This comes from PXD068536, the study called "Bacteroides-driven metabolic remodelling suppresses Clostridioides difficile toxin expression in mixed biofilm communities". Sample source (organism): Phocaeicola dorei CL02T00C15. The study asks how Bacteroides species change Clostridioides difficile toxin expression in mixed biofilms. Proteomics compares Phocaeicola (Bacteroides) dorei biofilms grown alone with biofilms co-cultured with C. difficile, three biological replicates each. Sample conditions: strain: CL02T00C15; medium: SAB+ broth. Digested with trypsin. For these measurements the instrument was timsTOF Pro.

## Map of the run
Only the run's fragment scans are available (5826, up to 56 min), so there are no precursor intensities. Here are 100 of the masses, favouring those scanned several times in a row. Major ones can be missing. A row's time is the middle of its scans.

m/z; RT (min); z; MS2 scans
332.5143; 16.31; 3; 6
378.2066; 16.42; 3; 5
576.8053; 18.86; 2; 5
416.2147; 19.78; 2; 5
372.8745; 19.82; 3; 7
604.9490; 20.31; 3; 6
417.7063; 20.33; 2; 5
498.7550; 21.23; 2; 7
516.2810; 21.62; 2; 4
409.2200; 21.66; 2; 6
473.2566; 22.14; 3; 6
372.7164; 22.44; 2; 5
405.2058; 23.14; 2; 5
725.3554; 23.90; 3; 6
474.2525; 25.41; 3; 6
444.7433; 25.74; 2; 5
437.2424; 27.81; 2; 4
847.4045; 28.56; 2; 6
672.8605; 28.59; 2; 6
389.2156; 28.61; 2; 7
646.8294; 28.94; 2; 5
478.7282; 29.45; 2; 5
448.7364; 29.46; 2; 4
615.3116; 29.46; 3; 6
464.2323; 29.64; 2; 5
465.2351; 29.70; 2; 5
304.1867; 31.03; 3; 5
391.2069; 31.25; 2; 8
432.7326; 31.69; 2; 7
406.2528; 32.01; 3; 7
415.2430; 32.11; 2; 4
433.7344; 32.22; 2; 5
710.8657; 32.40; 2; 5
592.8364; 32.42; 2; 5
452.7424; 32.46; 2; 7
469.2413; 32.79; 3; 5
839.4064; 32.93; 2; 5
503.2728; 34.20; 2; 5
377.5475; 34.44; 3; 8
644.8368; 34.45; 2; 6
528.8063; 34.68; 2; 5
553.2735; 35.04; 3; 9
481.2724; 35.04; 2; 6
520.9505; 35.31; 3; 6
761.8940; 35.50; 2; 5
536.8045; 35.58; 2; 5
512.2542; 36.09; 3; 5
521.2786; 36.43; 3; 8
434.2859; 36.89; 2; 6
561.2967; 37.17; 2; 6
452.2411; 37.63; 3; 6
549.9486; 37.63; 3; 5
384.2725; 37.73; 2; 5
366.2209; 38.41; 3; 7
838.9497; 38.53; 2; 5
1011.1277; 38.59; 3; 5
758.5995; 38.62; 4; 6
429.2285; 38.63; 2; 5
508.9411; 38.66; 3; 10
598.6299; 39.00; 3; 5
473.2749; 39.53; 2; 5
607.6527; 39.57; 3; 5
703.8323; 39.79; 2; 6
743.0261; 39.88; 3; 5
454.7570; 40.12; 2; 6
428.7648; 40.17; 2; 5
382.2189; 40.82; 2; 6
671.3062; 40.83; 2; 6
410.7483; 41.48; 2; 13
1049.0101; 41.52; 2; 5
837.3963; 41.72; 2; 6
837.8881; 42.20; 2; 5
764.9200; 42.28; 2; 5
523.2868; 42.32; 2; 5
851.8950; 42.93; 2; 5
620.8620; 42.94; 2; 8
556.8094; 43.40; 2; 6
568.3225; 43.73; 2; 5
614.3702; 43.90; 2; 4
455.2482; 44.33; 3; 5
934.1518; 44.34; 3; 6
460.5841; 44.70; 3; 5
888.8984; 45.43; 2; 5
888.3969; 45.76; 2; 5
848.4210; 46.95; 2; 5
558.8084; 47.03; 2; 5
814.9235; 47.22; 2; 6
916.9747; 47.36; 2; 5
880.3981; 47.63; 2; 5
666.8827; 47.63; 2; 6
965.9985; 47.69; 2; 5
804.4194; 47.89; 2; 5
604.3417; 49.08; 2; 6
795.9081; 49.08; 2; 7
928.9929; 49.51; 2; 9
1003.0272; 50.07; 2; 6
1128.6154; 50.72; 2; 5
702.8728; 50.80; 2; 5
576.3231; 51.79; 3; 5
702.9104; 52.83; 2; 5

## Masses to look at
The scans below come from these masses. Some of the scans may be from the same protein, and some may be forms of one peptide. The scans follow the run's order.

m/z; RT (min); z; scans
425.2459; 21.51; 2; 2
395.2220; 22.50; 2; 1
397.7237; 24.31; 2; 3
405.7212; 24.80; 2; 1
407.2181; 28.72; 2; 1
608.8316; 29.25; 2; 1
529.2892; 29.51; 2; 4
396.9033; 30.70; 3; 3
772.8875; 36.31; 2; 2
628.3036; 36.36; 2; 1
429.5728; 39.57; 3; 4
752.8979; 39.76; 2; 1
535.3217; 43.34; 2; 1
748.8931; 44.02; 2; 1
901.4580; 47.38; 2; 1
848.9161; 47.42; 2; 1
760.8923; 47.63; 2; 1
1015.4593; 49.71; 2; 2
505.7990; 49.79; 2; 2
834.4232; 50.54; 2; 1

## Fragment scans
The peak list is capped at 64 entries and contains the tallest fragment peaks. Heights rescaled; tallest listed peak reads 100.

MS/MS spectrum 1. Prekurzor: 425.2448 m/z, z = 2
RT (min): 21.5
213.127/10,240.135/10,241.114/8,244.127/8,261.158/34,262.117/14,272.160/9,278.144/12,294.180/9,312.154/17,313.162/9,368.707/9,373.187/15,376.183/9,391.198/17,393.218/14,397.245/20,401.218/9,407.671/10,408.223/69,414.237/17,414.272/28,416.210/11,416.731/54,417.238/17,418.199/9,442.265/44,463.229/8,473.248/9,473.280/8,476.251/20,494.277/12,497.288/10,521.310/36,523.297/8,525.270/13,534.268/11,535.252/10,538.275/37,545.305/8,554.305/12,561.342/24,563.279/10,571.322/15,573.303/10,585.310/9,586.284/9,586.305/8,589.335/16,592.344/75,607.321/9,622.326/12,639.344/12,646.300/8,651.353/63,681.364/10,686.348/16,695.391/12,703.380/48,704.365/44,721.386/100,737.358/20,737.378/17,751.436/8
Peak labels:
* 261.158 = y2+
* 408.223 = y3+
* 521.310 = y4+
* 592.344 = y5+
* 721.386 = y6+
* 442.265 = b4+
* 589.335 = b5+
* 703.380 = b6+
* 244.127 = y2-NH3+
* 391.198 = y3-NH3+
* 704.365 = y6-NH3+
* 240.135 = b2-H2O+
* 241.114 = b2-NH3+
* 312.154 = b3-NH3+
* 213.127 = b4-NH3++
* 571.322 = b5-H2O+
* 686.348 = b6-NH3+
* 414.272 = a4+
* 561.342 = a5+
* 416.731 = p-NH3++
* 262.117 = int(FN)
Suggested sequence: KEAIFNK [99%]
From: Tetratricopeptide repeat protein (CE91St7_09010, A0AA37KDW6)

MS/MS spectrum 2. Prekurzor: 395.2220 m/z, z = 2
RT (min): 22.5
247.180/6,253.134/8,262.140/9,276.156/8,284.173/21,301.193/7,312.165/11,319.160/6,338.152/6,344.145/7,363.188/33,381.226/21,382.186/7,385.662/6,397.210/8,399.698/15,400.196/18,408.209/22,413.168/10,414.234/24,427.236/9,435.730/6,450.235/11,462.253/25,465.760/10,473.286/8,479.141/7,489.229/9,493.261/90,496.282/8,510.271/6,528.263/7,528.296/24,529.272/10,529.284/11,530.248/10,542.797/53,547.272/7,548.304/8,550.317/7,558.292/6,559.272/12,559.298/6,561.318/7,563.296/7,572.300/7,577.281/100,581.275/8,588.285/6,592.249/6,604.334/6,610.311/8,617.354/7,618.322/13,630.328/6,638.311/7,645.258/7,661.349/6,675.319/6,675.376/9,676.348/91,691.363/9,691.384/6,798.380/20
Peak labels:
* 262.140 = y2+
* 363.188 = y3+
* 462.253 = y4+
* 577.281 = y5+
* 676.348 = y6+
* 528.296 = b5+
* 559.272 = y5-H2O+
Suggested sequence: IVDVTDK [98%]
From: Dipeptidyl-peptidase (KSU80_04830, A0AB35C4M2)

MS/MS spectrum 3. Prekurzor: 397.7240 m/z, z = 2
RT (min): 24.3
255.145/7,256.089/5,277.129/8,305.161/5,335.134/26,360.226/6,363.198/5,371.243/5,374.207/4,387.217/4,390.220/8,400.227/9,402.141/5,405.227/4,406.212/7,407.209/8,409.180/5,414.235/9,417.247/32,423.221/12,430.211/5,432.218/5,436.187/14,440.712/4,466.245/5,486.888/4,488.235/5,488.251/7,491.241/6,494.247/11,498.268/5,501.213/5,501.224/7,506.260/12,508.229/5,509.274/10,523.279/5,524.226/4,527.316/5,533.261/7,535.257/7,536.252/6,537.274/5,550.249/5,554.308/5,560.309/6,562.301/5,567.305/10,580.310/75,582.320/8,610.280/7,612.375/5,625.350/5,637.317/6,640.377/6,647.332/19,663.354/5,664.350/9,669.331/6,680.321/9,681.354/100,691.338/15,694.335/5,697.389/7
Peak labels:
* 360.226 = y3+
* 417.247 = y4+
* 580.310 = y5+
* 681.354 = y6+
* 400.227 = y4-NH3+
* 663.354 = y6-H2O+
* 335.134 = int(YGN)
Suggested sequence: LTYGNVK [95%]
From: Dipeptidyl-peptidase (KSU80_04830, A0AB35C4M2)

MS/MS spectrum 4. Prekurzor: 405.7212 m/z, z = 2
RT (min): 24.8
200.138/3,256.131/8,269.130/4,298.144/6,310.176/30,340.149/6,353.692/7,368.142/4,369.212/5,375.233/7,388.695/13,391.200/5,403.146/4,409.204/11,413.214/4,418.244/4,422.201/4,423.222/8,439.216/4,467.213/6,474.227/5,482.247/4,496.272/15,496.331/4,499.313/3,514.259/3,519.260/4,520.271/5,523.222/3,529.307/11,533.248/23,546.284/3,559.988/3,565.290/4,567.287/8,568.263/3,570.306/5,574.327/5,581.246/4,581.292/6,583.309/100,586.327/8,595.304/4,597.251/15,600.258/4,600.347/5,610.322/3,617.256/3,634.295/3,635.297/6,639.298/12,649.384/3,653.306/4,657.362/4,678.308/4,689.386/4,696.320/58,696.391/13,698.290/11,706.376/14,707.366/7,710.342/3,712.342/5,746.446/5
Peak labels:
* 310.176 = y2+
* 496.272 = y4+
* 583.309 = y5+
* 696.391 = y6+
* 565.290 = y5-H2O+
* 298.144 = b3-NH3+
* 200.138 = a2+
Suggested sequence: NISSVYK [98%]
From: Tetratricopeptide repeat protein (CE91St7_09010, A0AA37KDW6)

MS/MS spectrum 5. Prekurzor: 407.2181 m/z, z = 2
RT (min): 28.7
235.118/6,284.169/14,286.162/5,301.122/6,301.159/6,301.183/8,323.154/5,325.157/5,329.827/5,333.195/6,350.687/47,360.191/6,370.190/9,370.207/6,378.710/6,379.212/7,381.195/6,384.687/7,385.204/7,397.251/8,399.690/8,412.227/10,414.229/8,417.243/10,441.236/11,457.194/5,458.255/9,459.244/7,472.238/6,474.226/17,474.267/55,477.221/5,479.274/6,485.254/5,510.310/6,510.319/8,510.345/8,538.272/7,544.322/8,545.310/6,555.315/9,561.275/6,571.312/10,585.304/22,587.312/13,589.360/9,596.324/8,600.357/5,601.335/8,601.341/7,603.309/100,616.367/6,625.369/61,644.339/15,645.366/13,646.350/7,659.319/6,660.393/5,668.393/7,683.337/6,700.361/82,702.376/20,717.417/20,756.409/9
Peak labels:
* 284.169 = y2+
* 397.251 = y3+
* 510.345 = y4+
* 625.369 = y5+
* 756.409 = y6+
* 378.710 = y6++
* 370.190 = y6-NH3++
* 325.157 = b6-H2O++
Suggested sequence: GMDLLHK [90%]
From: Dipeptidyl-peptidase (KSU80_04830, A0AB35C4M2)

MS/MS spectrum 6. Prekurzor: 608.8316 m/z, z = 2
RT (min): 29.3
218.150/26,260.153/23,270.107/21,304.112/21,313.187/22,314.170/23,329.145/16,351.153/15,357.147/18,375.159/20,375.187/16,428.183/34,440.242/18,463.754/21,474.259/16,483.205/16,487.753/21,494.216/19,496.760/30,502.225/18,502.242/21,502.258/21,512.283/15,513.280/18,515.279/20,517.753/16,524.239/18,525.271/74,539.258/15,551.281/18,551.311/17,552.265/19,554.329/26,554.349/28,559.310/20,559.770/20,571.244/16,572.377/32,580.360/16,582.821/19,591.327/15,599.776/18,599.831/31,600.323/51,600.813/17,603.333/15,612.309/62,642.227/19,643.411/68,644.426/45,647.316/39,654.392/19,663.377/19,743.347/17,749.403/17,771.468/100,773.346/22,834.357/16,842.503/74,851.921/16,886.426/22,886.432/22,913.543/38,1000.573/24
Peak labels:
* 218.150 = y2+
* 572.377 = y5+
* 643.411 = y6+
* 771.468 = y7+
* 842.503 = y8+
* 913.543 = y9+
* 1000.573 = y10+
* 304.112 = b3+
* 773.346 = b8+
* 886.426 = b9+
* 428.183 = b5-H2O+
* 599.831 = p-H2O++
* 600.323 = p-NH3++
* 313.187 = int(AQI)
Suggested sequence: TN[+0.9840]SAAQAQILAK [98%]
From: Tetratricopeptide repeat protein (CE91St7_09010, A0AA37KDW6)

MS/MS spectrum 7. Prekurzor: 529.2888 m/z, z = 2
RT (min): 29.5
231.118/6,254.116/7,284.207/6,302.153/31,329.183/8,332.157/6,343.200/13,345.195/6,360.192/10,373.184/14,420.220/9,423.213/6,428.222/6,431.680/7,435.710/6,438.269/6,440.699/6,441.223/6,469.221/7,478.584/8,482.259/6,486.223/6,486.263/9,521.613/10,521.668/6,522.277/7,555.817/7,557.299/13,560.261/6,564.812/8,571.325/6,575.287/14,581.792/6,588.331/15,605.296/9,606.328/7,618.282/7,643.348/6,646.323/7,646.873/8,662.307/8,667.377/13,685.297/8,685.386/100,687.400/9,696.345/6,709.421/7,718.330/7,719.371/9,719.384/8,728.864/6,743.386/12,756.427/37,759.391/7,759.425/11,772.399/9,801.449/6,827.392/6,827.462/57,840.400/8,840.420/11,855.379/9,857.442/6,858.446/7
Peak labels:
* 588.331 = y6+
* 685.386 = y7+
* 343.200 = y7++
* 756.427 = y8+
* 827.462 = y9+
* 231.118 = b2+
* 302.153 = b3+
* 373.184 = b4+
* 667.377 = y7-H2O+
* 345.195 = a4+
* 482.259 = int(PPSSI)
Suggested sequence: MVAAPPSSIGK [90%]
From: Dipeptidyl-peptidase (KSU80_04830, A0AB35C4M2)

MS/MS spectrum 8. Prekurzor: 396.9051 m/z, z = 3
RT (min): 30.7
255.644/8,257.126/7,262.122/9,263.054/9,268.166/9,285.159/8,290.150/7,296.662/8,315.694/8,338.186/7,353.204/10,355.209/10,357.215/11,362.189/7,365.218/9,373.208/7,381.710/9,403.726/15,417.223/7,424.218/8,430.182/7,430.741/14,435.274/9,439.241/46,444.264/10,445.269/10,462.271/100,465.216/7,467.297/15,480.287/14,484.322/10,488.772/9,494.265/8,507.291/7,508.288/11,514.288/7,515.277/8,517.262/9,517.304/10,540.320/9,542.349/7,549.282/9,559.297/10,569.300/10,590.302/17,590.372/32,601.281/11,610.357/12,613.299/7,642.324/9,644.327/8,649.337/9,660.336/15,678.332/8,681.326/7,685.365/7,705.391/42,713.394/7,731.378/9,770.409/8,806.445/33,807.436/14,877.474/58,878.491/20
Peak labels:
* 365.218 = y3+
* 462.271 = y4+
* 590.372 = y5+
* 705.391 = y6+
* 353.204 = y6++
* 806.445 = y7+
* 403.726 = y7++
* 877.474 = y8+
* 439.241 = y8++
* 488.772 = y9++
* 484.322 = b5+
* 444.264 = y4-H2O+
* 355.209 = b7-H2O++
Suggested sequence: VLVATDKPFAK [99%]
From: 3-phosphoglycerate dehydrogenase (FSA04_09250, A0A5C6L833)

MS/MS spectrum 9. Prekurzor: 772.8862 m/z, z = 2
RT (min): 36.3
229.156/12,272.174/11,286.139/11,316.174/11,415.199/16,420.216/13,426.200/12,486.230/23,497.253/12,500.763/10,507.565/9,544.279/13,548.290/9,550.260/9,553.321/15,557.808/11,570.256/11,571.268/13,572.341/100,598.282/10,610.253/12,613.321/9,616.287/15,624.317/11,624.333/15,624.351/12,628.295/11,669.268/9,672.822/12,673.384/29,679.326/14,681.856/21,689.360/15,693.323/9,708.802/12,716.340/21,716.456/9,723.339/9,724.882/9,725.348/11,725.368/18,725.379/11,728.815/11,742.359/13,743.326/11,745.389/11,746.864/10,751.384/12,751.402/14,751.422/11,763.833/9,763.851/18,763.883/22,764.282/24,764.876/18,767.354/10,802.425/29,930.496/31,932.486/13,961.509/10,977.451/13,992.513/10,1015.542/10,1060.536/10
Peak labels:
* 572.341 = y5+
* 673.384 = y6+
* 802.425 = y7+
* 930.496 = y8+
* 716.340 = y12++
* 415.199 = b3+
* 486.230 = b4+
* 743.326 = b6+
* 272.174 = a2+
* 763.883 = p-H2O++
Suggested sequence: IWDAEQETPQSLK [99%]
From: Aldose 1-epimerase (FSA04_13215, A0A5C6L321)

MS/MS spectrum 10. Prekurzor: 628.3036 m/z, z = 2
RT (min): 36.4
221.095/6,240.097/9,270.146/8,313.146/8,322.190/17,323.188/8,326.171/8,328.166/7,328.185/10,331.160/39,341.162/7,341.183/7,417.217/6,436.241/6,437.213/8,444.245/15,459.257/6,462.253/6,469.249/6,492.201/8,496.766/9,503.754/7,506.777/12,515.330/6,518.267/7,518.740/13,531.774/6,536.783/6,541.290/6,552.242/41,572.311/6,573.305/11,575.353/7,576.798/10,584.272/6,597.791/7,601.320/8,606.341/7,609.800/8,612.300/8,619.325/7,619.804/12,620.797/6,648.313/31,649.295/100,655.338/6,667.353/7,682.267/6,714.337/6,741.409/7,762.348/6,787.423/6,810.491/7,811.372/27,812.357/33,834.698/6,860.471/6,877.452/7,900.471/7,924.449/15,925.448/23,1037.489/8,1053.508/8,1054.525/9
Peak labels:
* 322.190 = y2+
* 437.213 = y3+
* 552.242 = y4+
* 649.295 = y5+
* 812.357 = y6+
* 925.448 = y7+
* 1053.508 = y8+
* 331.160 = b3+
* 444.245 = b4+
* 518.740 = y8-NH3++
* 313.146 = b3-H2O+
Suggested sequence: TTQLYPN[+0.9840]DFR [98%]
From: Tetratricopeptide repeat protein (CE91St7_09010, A0AA37KDW6)

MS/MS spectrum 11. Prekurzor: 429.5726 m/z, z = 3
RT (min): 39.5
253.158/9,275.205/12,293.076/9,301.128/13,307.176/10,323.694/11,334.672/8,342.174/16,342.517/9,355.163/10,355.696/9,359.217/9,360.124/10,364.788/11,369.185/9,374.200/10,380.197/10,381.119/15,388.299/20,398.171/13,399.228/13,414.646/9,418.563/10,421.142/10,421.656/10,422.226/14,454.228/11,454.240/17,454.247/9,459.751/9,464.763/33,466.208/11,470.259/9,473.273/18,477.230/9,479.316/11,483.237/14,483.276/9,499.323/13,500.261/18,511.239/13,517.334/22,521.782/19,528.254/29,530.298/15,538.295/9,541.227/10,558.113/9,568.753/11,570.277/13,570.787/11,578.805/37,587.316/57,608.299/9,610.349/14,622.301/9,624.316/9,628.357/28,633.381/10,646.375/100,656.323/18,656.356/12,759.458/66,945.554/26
Peak labels:
* 275.205 = y2+
* 388.299 = y3+
* 517.334 = y4+
* 646.375 = y5+
* 323.694 = y5++
* 759.458 = y6+
* 945.554 = y7+
* 473.273 = y7++
* 530.298 = y8++
* 587.316 = y9++
* 342.174 = b3+
* 528.254 = b4+
* 499.323 = y4-H2O+
* 628.357 = y5-H2O+
* 464.763 = y7-NH3++
* 521.782 = y8-NH3++
* 578.805 = y9-NH3++
* 511.239 = b4-NH3+
* 624.316 = b5-NH3+
* 500.261 = a4+
* 301.128 = int(NW)
Suggested sequence: INNWIEEIKK [99%]
From: Flavodoxin (fldA, A0A076INL0)

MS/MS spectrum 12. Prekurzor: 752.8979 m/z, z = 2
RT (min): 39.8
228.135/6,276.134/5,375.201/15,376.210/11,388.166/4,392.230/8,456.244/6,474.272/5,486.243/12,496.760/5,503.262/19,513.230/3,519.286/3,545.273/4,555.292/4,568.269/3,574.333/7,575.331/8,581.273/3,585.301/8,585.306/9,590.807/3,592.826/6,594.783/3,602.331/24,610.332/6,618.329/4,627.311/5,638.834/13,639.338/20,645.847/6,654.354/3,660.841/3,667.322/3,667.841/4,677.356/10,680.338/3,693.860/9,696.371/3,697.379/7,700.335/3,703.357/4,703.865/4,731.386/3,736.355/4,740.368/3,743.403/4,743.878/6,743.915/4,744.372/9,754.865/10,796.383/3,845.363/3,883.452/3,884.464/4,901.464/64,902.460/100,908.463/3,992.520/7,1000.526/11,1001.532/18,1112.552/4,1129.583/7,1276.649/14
Peak labels:
* 474.272 = y4+
* 602.331 = y5+
* 902.460 = y7+
* 1001.532 = y8+
* 585.301 = y5-NH3+
* 1112.552 = y9-H2O+
* 680.338 = y11-NH3++
* 375.201 = b6-NH3++
* 744.372 = p-NH3++
Suggested sequence: KVFEVYHQEIGR [20%]; alternatively VFQQGAEHLYRR isolated at M+1 [10%]
The fragments do not clearly separate these candidates.
From: Replication restart protein PriA (priA, A0AB35C9C5), if the peptide is right
Probably co-isolated: VQFQVPQGTELEK, charge 2, m/z 751.90; its peaks: b2+ 228.135, b4+ 503.262, b8+ 884.464, y8+ 901.464, y9+ 1000.526

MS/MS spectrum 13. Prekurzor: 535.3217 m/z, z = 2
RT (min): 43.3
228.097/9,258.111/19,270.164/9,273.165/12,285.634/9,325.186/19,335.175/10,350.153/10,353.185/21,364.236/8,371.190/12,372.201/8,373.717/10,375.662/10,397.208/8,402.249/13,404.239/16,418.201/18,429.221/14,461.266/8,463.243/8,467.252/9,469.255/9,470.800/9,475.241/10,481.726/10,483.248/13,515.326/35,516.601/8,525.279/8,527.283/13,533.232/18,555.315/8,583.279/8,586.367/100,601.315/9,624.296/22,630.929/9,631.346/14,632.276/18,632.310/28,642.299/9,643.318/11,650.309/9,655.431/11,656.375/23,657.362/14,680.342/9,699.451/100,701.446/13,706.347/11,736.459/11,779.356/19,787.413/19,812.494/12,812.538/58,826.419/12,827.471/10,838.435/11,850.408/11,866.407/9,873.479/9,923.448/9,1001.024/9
Peak labels:
* 402.249 = y3+
* 515.326 = y4+
* 586.367 = y5+
* 699.451 = y6+
* 812.538 = y7+
* 470.800 = y8++
* 258.111 = b2+
* 371.190 = b3+
* 555.315 = b5+
* 353.185 = b3-H2O+
* 467.252 = b4-NH3+
Suggested sequence: EQIIALINR [99%]
From: UPF0597 protein FSA04_21855 (FSA04_21855, A0A5C6KTV3)

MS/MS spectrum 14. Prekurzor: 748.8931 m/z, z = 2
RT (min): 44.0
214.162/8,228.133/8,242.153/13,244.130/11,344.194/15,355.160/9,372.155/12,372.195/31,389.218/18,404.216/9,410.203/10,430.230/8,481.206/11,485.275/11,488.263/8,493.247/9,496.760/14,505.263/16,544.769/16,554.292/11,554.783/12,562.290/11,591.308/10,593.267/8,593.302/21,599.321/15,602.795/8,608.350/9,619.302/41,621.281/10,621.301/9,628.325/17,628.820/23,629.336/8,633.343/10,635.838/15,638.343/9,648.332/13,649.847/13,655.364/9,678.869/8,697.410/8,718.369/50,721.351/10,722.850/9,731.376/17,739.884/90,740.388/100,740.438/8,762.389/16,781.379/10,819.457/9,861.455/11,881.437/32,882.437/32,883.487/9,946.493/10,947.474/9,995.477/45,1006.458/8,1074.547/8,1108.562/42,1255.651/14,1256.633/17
Peak labels:
* 505.263 = y4+
* 619.302 = y5+
* 718.369 = y6+
* 881.437 = y7+
* 995.477 = y8+
* 1108.562 = y9+
* 554.783 = y9++
* 1255.651 = y10+
* 628.325 = y10++
* 242.153 = b2+
* 389.218 = b3+
* 372.195 = b3-NH3+
* 485.275 = b4-NH3+
* 599.321 = b5-NH3+
* 762.389 = b6-NH3+
* 861.455 = b7-NH3+
* 739.884 = p-H2O++
* 740.388 = p-NH3++
* 228.133 = int(LN)
* 882.437 = y7+ 13C
Suggested sequence: QLFLNYVNEQTK [99%]
From: 5'-nucleotidase (E1J06_16720, A0AAX2R6W8)

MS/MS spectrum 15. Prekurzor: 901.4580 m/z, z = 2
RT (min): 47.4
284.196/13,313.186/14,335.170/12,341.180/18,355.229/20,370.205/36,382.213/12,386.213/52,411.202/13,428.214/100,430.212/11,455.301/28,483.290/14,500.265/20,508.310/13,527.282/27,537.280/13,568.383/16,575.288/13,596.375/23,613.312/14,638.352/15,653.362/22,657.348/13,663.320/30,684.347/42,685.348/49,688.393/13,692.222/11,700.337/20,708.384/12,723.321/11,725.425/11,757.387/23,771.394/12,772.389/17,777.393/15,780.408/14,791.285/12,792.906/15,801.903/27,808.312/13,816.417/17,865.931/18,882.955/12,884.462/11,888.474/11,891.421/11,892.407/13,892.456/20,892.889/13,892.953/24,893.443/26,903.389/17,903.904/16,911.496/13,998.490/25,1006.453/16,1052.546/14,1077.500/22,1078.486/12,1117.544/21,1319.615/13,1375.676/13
Peak labels:
* 386.213 = y3+
* 500.265 = y4+
* 663.320 = y5+
* 891.421 = y7+
* 1006.453 = y8+
* 1077.500 = y9+
* 1319.615 = y11+
* 801.903 = y14++
* 865.931 = y15++
* 370.205 = b4+
* 483.290 = b5+
* 596.375 = b6+
* 725.425 = b7+
* 911.496 = b9+
* 792.906 = y14-H2O++
* 708.384 = b7-NH3+
* 568.383 = a6+
* 892.456 = p-H2O++
* 892.953 = p-NH3++
* 284.196 = int(GLL)
Suggested sequence: AQGLLLEADDIYNPNR [99%]
From: Dipeptidyl-peptidase (KSU80_04830, A0AB35C4M2)

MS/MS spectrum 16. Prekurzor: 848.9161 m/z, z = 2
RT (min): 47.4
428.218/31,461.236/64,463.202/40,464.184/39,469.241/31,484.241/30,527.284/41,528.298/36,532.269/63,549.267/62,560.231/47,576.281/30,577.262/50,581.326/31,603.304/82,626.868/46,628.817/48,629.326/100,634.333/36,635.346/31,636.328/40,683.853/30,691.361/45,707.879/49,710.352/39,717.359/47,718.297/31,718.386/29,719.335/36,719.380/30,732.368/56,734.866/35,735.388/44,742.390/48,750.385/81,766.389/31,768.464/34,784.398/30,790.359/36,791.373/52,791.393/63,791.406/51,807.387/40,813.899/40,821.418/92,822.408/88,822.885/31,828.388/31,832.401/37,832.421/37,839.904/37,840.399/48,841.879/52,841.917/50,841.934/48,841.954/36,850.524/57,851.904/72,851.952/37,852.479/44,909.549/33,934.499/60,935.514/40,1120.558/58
Peak labels:
* 461.236 = y5+
* 532.269 = y6+
* 603.304 = y7+
* 750.385 = y8+
* 821.418 = y9+
* 934.499 = y10+
* 1120.558 = y12+
* 464.184 = b4+
* 577.262 = b5+
* 732.368 = y8-H2O+
* 560.231 = b5-NH3+
* 549.267 = a5+
* 839.904 = p-H2O++
* 840.399 = p-NH3++
Suggested sequence: AYN[+0.9840]NLGELAFAAGDAAK [60%]; alternatively AYNN[+0.9840]LGELAFAAGDAAK [25%]; alternatively AYNNLGELAFAAGDAAK isolated at M+1 [10%]
From: Tetratricopeptide repeat protein (CE91St7_09010, A0AA37KDW6)

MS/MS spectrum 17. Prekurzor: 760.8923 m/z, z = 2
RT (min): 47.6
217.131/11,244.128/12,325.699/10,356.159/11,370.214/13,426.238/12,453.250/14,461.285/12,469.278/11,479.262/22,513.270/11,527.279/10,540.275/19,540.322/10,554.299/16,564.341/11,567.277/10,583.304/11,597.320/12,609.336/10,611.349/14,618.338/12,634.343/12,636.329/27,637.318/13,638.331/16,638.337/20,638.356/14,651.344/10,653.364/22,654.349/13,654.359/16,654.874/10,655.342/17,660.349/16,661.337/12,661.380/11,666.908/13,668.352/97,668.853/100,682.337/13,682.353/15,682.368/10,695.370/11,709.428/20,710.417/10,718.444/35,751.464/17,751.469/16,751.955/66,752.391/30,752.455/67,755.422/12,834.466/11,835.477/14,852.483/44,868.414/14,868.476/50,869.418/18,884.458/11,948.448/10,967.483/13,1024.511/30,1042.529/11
Peak labels:
* 868.414 = y7+
* 967.483 = y8+
* 1024.511 = y9+
* 668.352 = y12++
* 554.299 = b6+
* 653.364 = b7+
* 479.262 = b5-H2O+
* 636.329 = b7-NH3+
* 752.391 = p-NH3++
* 668.853 = y12++ 13C
Suggested sequence: GQPTIGVAWTTDFK [90%]
From: Glycosidase (DWW04_06740, A0A412ZH55)

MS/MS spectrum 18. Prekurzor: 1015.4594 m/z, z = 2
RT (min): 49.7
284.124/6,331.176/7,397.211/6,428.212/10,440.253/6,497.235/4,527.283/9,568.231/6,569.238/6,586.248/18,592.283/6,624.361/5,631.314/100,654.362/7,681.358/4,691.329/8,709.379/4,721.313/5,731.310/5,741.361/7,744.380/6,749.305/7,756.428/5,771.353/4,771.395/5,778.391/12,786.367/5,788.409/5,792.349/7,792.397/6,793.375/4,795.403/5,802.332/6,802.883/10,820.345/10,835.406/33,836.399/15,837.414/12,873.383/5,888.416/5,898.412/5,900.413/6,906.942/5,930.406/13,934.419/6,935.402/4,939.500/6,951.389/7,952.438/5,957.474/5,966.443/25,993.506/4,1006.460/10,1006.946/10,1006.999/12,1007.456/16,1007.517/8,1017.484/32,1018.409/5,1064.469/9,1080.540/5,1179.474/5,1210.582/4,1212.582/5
Peak labels:
* 631.314 = y6+
* 778.391 = y7+
* 835.406 = y8+
* 966.443 = y9+
* 1210.582 = y11+
* 873.383 = y16++
* 930.406 = y17++
* 586.248 = b6+
* 749.305 = b7+
* 820.345 = b8+
* 951.389 = b9+
* 1064.469 = b10+
* 771.353 = y14-H2O++
* 568.231 = b6-H2O+
* 802.332 = b8-H2O+
* 721.313 = a7+
* 792.349 = a8+
* 1006.460 = p-H2O++
* 1006.946 = p-NH3++
* 1007.456 = p-NH3++ 13C
Suggested sequence: GINEGDYAMIMGFPGSTNR [99%]
From: Dipeptidyl-peptidase (KSU80_04830, A0AB35C4M2)

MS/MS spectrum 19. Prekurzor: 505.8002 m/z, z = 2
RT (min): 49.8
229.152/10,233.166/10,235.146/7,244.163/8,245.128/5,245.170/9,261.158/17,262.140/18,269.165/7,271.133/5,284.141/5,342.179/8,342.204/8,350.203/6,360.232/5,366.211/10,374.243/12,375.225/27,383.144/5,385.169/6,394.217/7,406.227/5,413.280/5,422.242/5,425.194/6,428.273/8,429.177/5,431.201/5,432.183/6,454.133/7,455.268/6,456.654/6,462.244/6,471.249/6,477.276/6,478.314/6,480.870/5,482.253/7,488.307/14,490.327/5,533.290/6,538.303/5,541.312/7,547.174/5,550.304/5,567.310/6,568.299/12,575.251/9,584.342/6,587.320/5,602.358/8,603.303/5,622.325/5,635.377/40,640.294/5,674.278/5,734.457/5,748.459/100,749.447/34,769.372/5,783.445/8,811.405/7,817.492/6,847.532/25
Peak labels:
* 262.140 = y2+
* 375.225 = y3+
* 488.307 = y4+
* 635.377 = y5+
* 748.459 = y6+
* 847.532 = y7+
* 749.447 = b6+
* 245.128 = b2-H2O+
* 235.146 = a2+
* 233.166 = int(LF-CO)
* 261.158 = int(LF)
* 342.204 = int(IID)
* 374.243 = int(LFI)
Suggested sequence: YVLFIIDK [99%]
From: Dipeptidyl-peptidase (KSU80_04830, A0AB35C4M2)

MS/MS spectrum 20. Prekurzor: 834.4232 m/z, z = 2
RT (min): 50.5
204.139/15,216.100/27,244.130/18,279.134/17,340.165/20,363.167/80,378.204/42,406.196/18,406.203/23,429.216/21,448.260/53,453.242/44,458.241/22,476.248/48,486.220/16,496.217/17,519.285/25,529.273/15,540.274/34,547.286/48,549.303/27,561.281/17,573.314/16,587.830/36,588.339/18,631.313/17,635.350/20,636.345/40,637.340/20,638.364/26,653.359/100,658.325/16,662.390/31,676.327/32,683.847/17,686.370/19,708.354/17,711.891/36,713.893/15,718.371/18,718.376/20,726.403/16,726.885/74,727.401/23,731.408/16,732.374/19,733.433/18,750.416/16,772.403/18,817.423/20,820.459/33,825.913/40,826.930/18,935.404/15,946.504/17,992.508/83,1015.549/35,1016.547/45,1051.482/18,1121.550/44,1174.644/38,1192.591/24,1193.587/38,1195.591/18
Peak labels:
* 448.260 = y4+
* 549.303 = y5+
* 662.390 = y6+
* 733.433 = y7+
* 820.459 = y8+
* 992.508 = y10+
* 1121.550 = y11+
* 561.281 = y11++
* 1192.591 = y12+
* 726.885 = y14++
* 216.100 = b2+
* 363.167 = b3+
* 476.248 = b4+
* 547.286 = b5+
* 676.327 = b6+
* 935.404 = b9+
* 718.371 = y14-NH3++
* 458.241 = b4-H2O+
* 529.273 = b5-H2O+
* 658.325 = b6-H2O+
* 825.913 = p-NH3++
Suggested sequence: TNFLAEGDSALTMIGK [99%]
From: Copper homeostasis protein (FSA04_12945, A0A5C6L207)

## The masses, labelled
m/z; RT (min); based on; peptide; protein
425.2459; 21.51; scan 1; KEAIFNK; Tetratricopeptide repeat protein (A0AA37KDW6)
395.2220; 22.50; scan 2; IVDVTDK; Dipeptidyl-peptidase (A0AB35C4M2)
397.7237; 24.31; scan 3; LTYGNVK; Dipeptidyl-peptidase (A0AB35C4M2)
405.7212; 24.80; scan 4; NISSVYK; Tetratricopeptide repeat protein (A0AA37KDW6)
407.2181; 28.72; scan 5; GMDLLHK; Dipeptidyl-peptidase (A0AB35C4M2)
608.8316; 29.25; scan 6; TN[+0.9840]SAAQAQILAK; Tetratricopeptide repeat protein (A0AA37KDW6)
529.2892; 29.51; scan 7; MVAAPPSSIGK; Dipeptidyl-peptidase (A0AB35C4M2)
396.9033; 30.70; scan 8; VLVATDKPFAK; 3-phosphoglycerate dehydrogenase (A0A5C6L833)
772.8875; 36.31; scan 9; IWDAEQETPQSLK; Aldose 1-epimerase (A0A5C6L321)
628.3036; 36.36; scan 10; TTQLYPN[+0.9840]DFR; Tetratricopeptide repeat protein (A0AA37KDW6)
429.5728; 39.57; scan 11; INNWIEEIKK; fldA
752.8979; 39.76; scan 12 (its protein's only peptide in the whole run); KVFEVYHQEIGR (only a guess); priA, if the peptide is right (rests on one peptide)
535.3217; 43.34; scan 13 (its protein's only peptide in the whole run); EQIIALINR; UPF0597 protein FSA04_21855 (A0A5C6KTV3) (rests on one peptide)
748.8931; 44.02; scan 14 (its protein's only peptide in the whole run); QLFLNYVNEQTK; 5'-nucleotidase (A0AAX2R6W8) (rests on one peptide)
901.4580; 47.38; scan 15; AQGLLLEADDIYNPNR; Dipeptidyl-peptidase (A0AB35C4M2)
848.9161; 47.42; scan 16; AYN[+0.9840]NLGELAFAAGDAAK (modification uncertain); Tetratricopeptide repeat protein (A0AA37KDW6)
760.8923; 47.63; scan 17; GQPTIGVAWTTDFK; Glycosidase (A0A412ZH55)
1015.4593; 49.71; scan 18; GINEGDYAMIMGFPGSTNR; Dipeptidyl-peptidase (A0AB35C4M2)
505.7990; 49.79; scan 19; YVLFIIDK; Dipeptidyl-peptidase (A0AB35C4M2)
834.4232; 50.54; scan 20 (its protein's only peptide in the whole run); TNFLAEGDSALTMIGK; Copper homeostasis protein (A0A5C6L207) (rests on one peptide)

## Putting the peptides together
- Scans 1, 4, 6, 10 and 16: 5 peptides of Tetratricopeptide repeat protein (CE91St7_09010, A0AA37KDW6). These scans cover residues 308-314, 372-405 and 479-490 of its 558 residues.
- Scans 2, 3, 5, 7, 15, 18 and 19: 7 peptides of Dipeptidyl-peptidase (KSU80_04830, A0AB35C4M2). These scans cover residues 42-57, 130-136, 202-212, 264-282, 549-555, 580-586 and 699-706 of its 721 residues.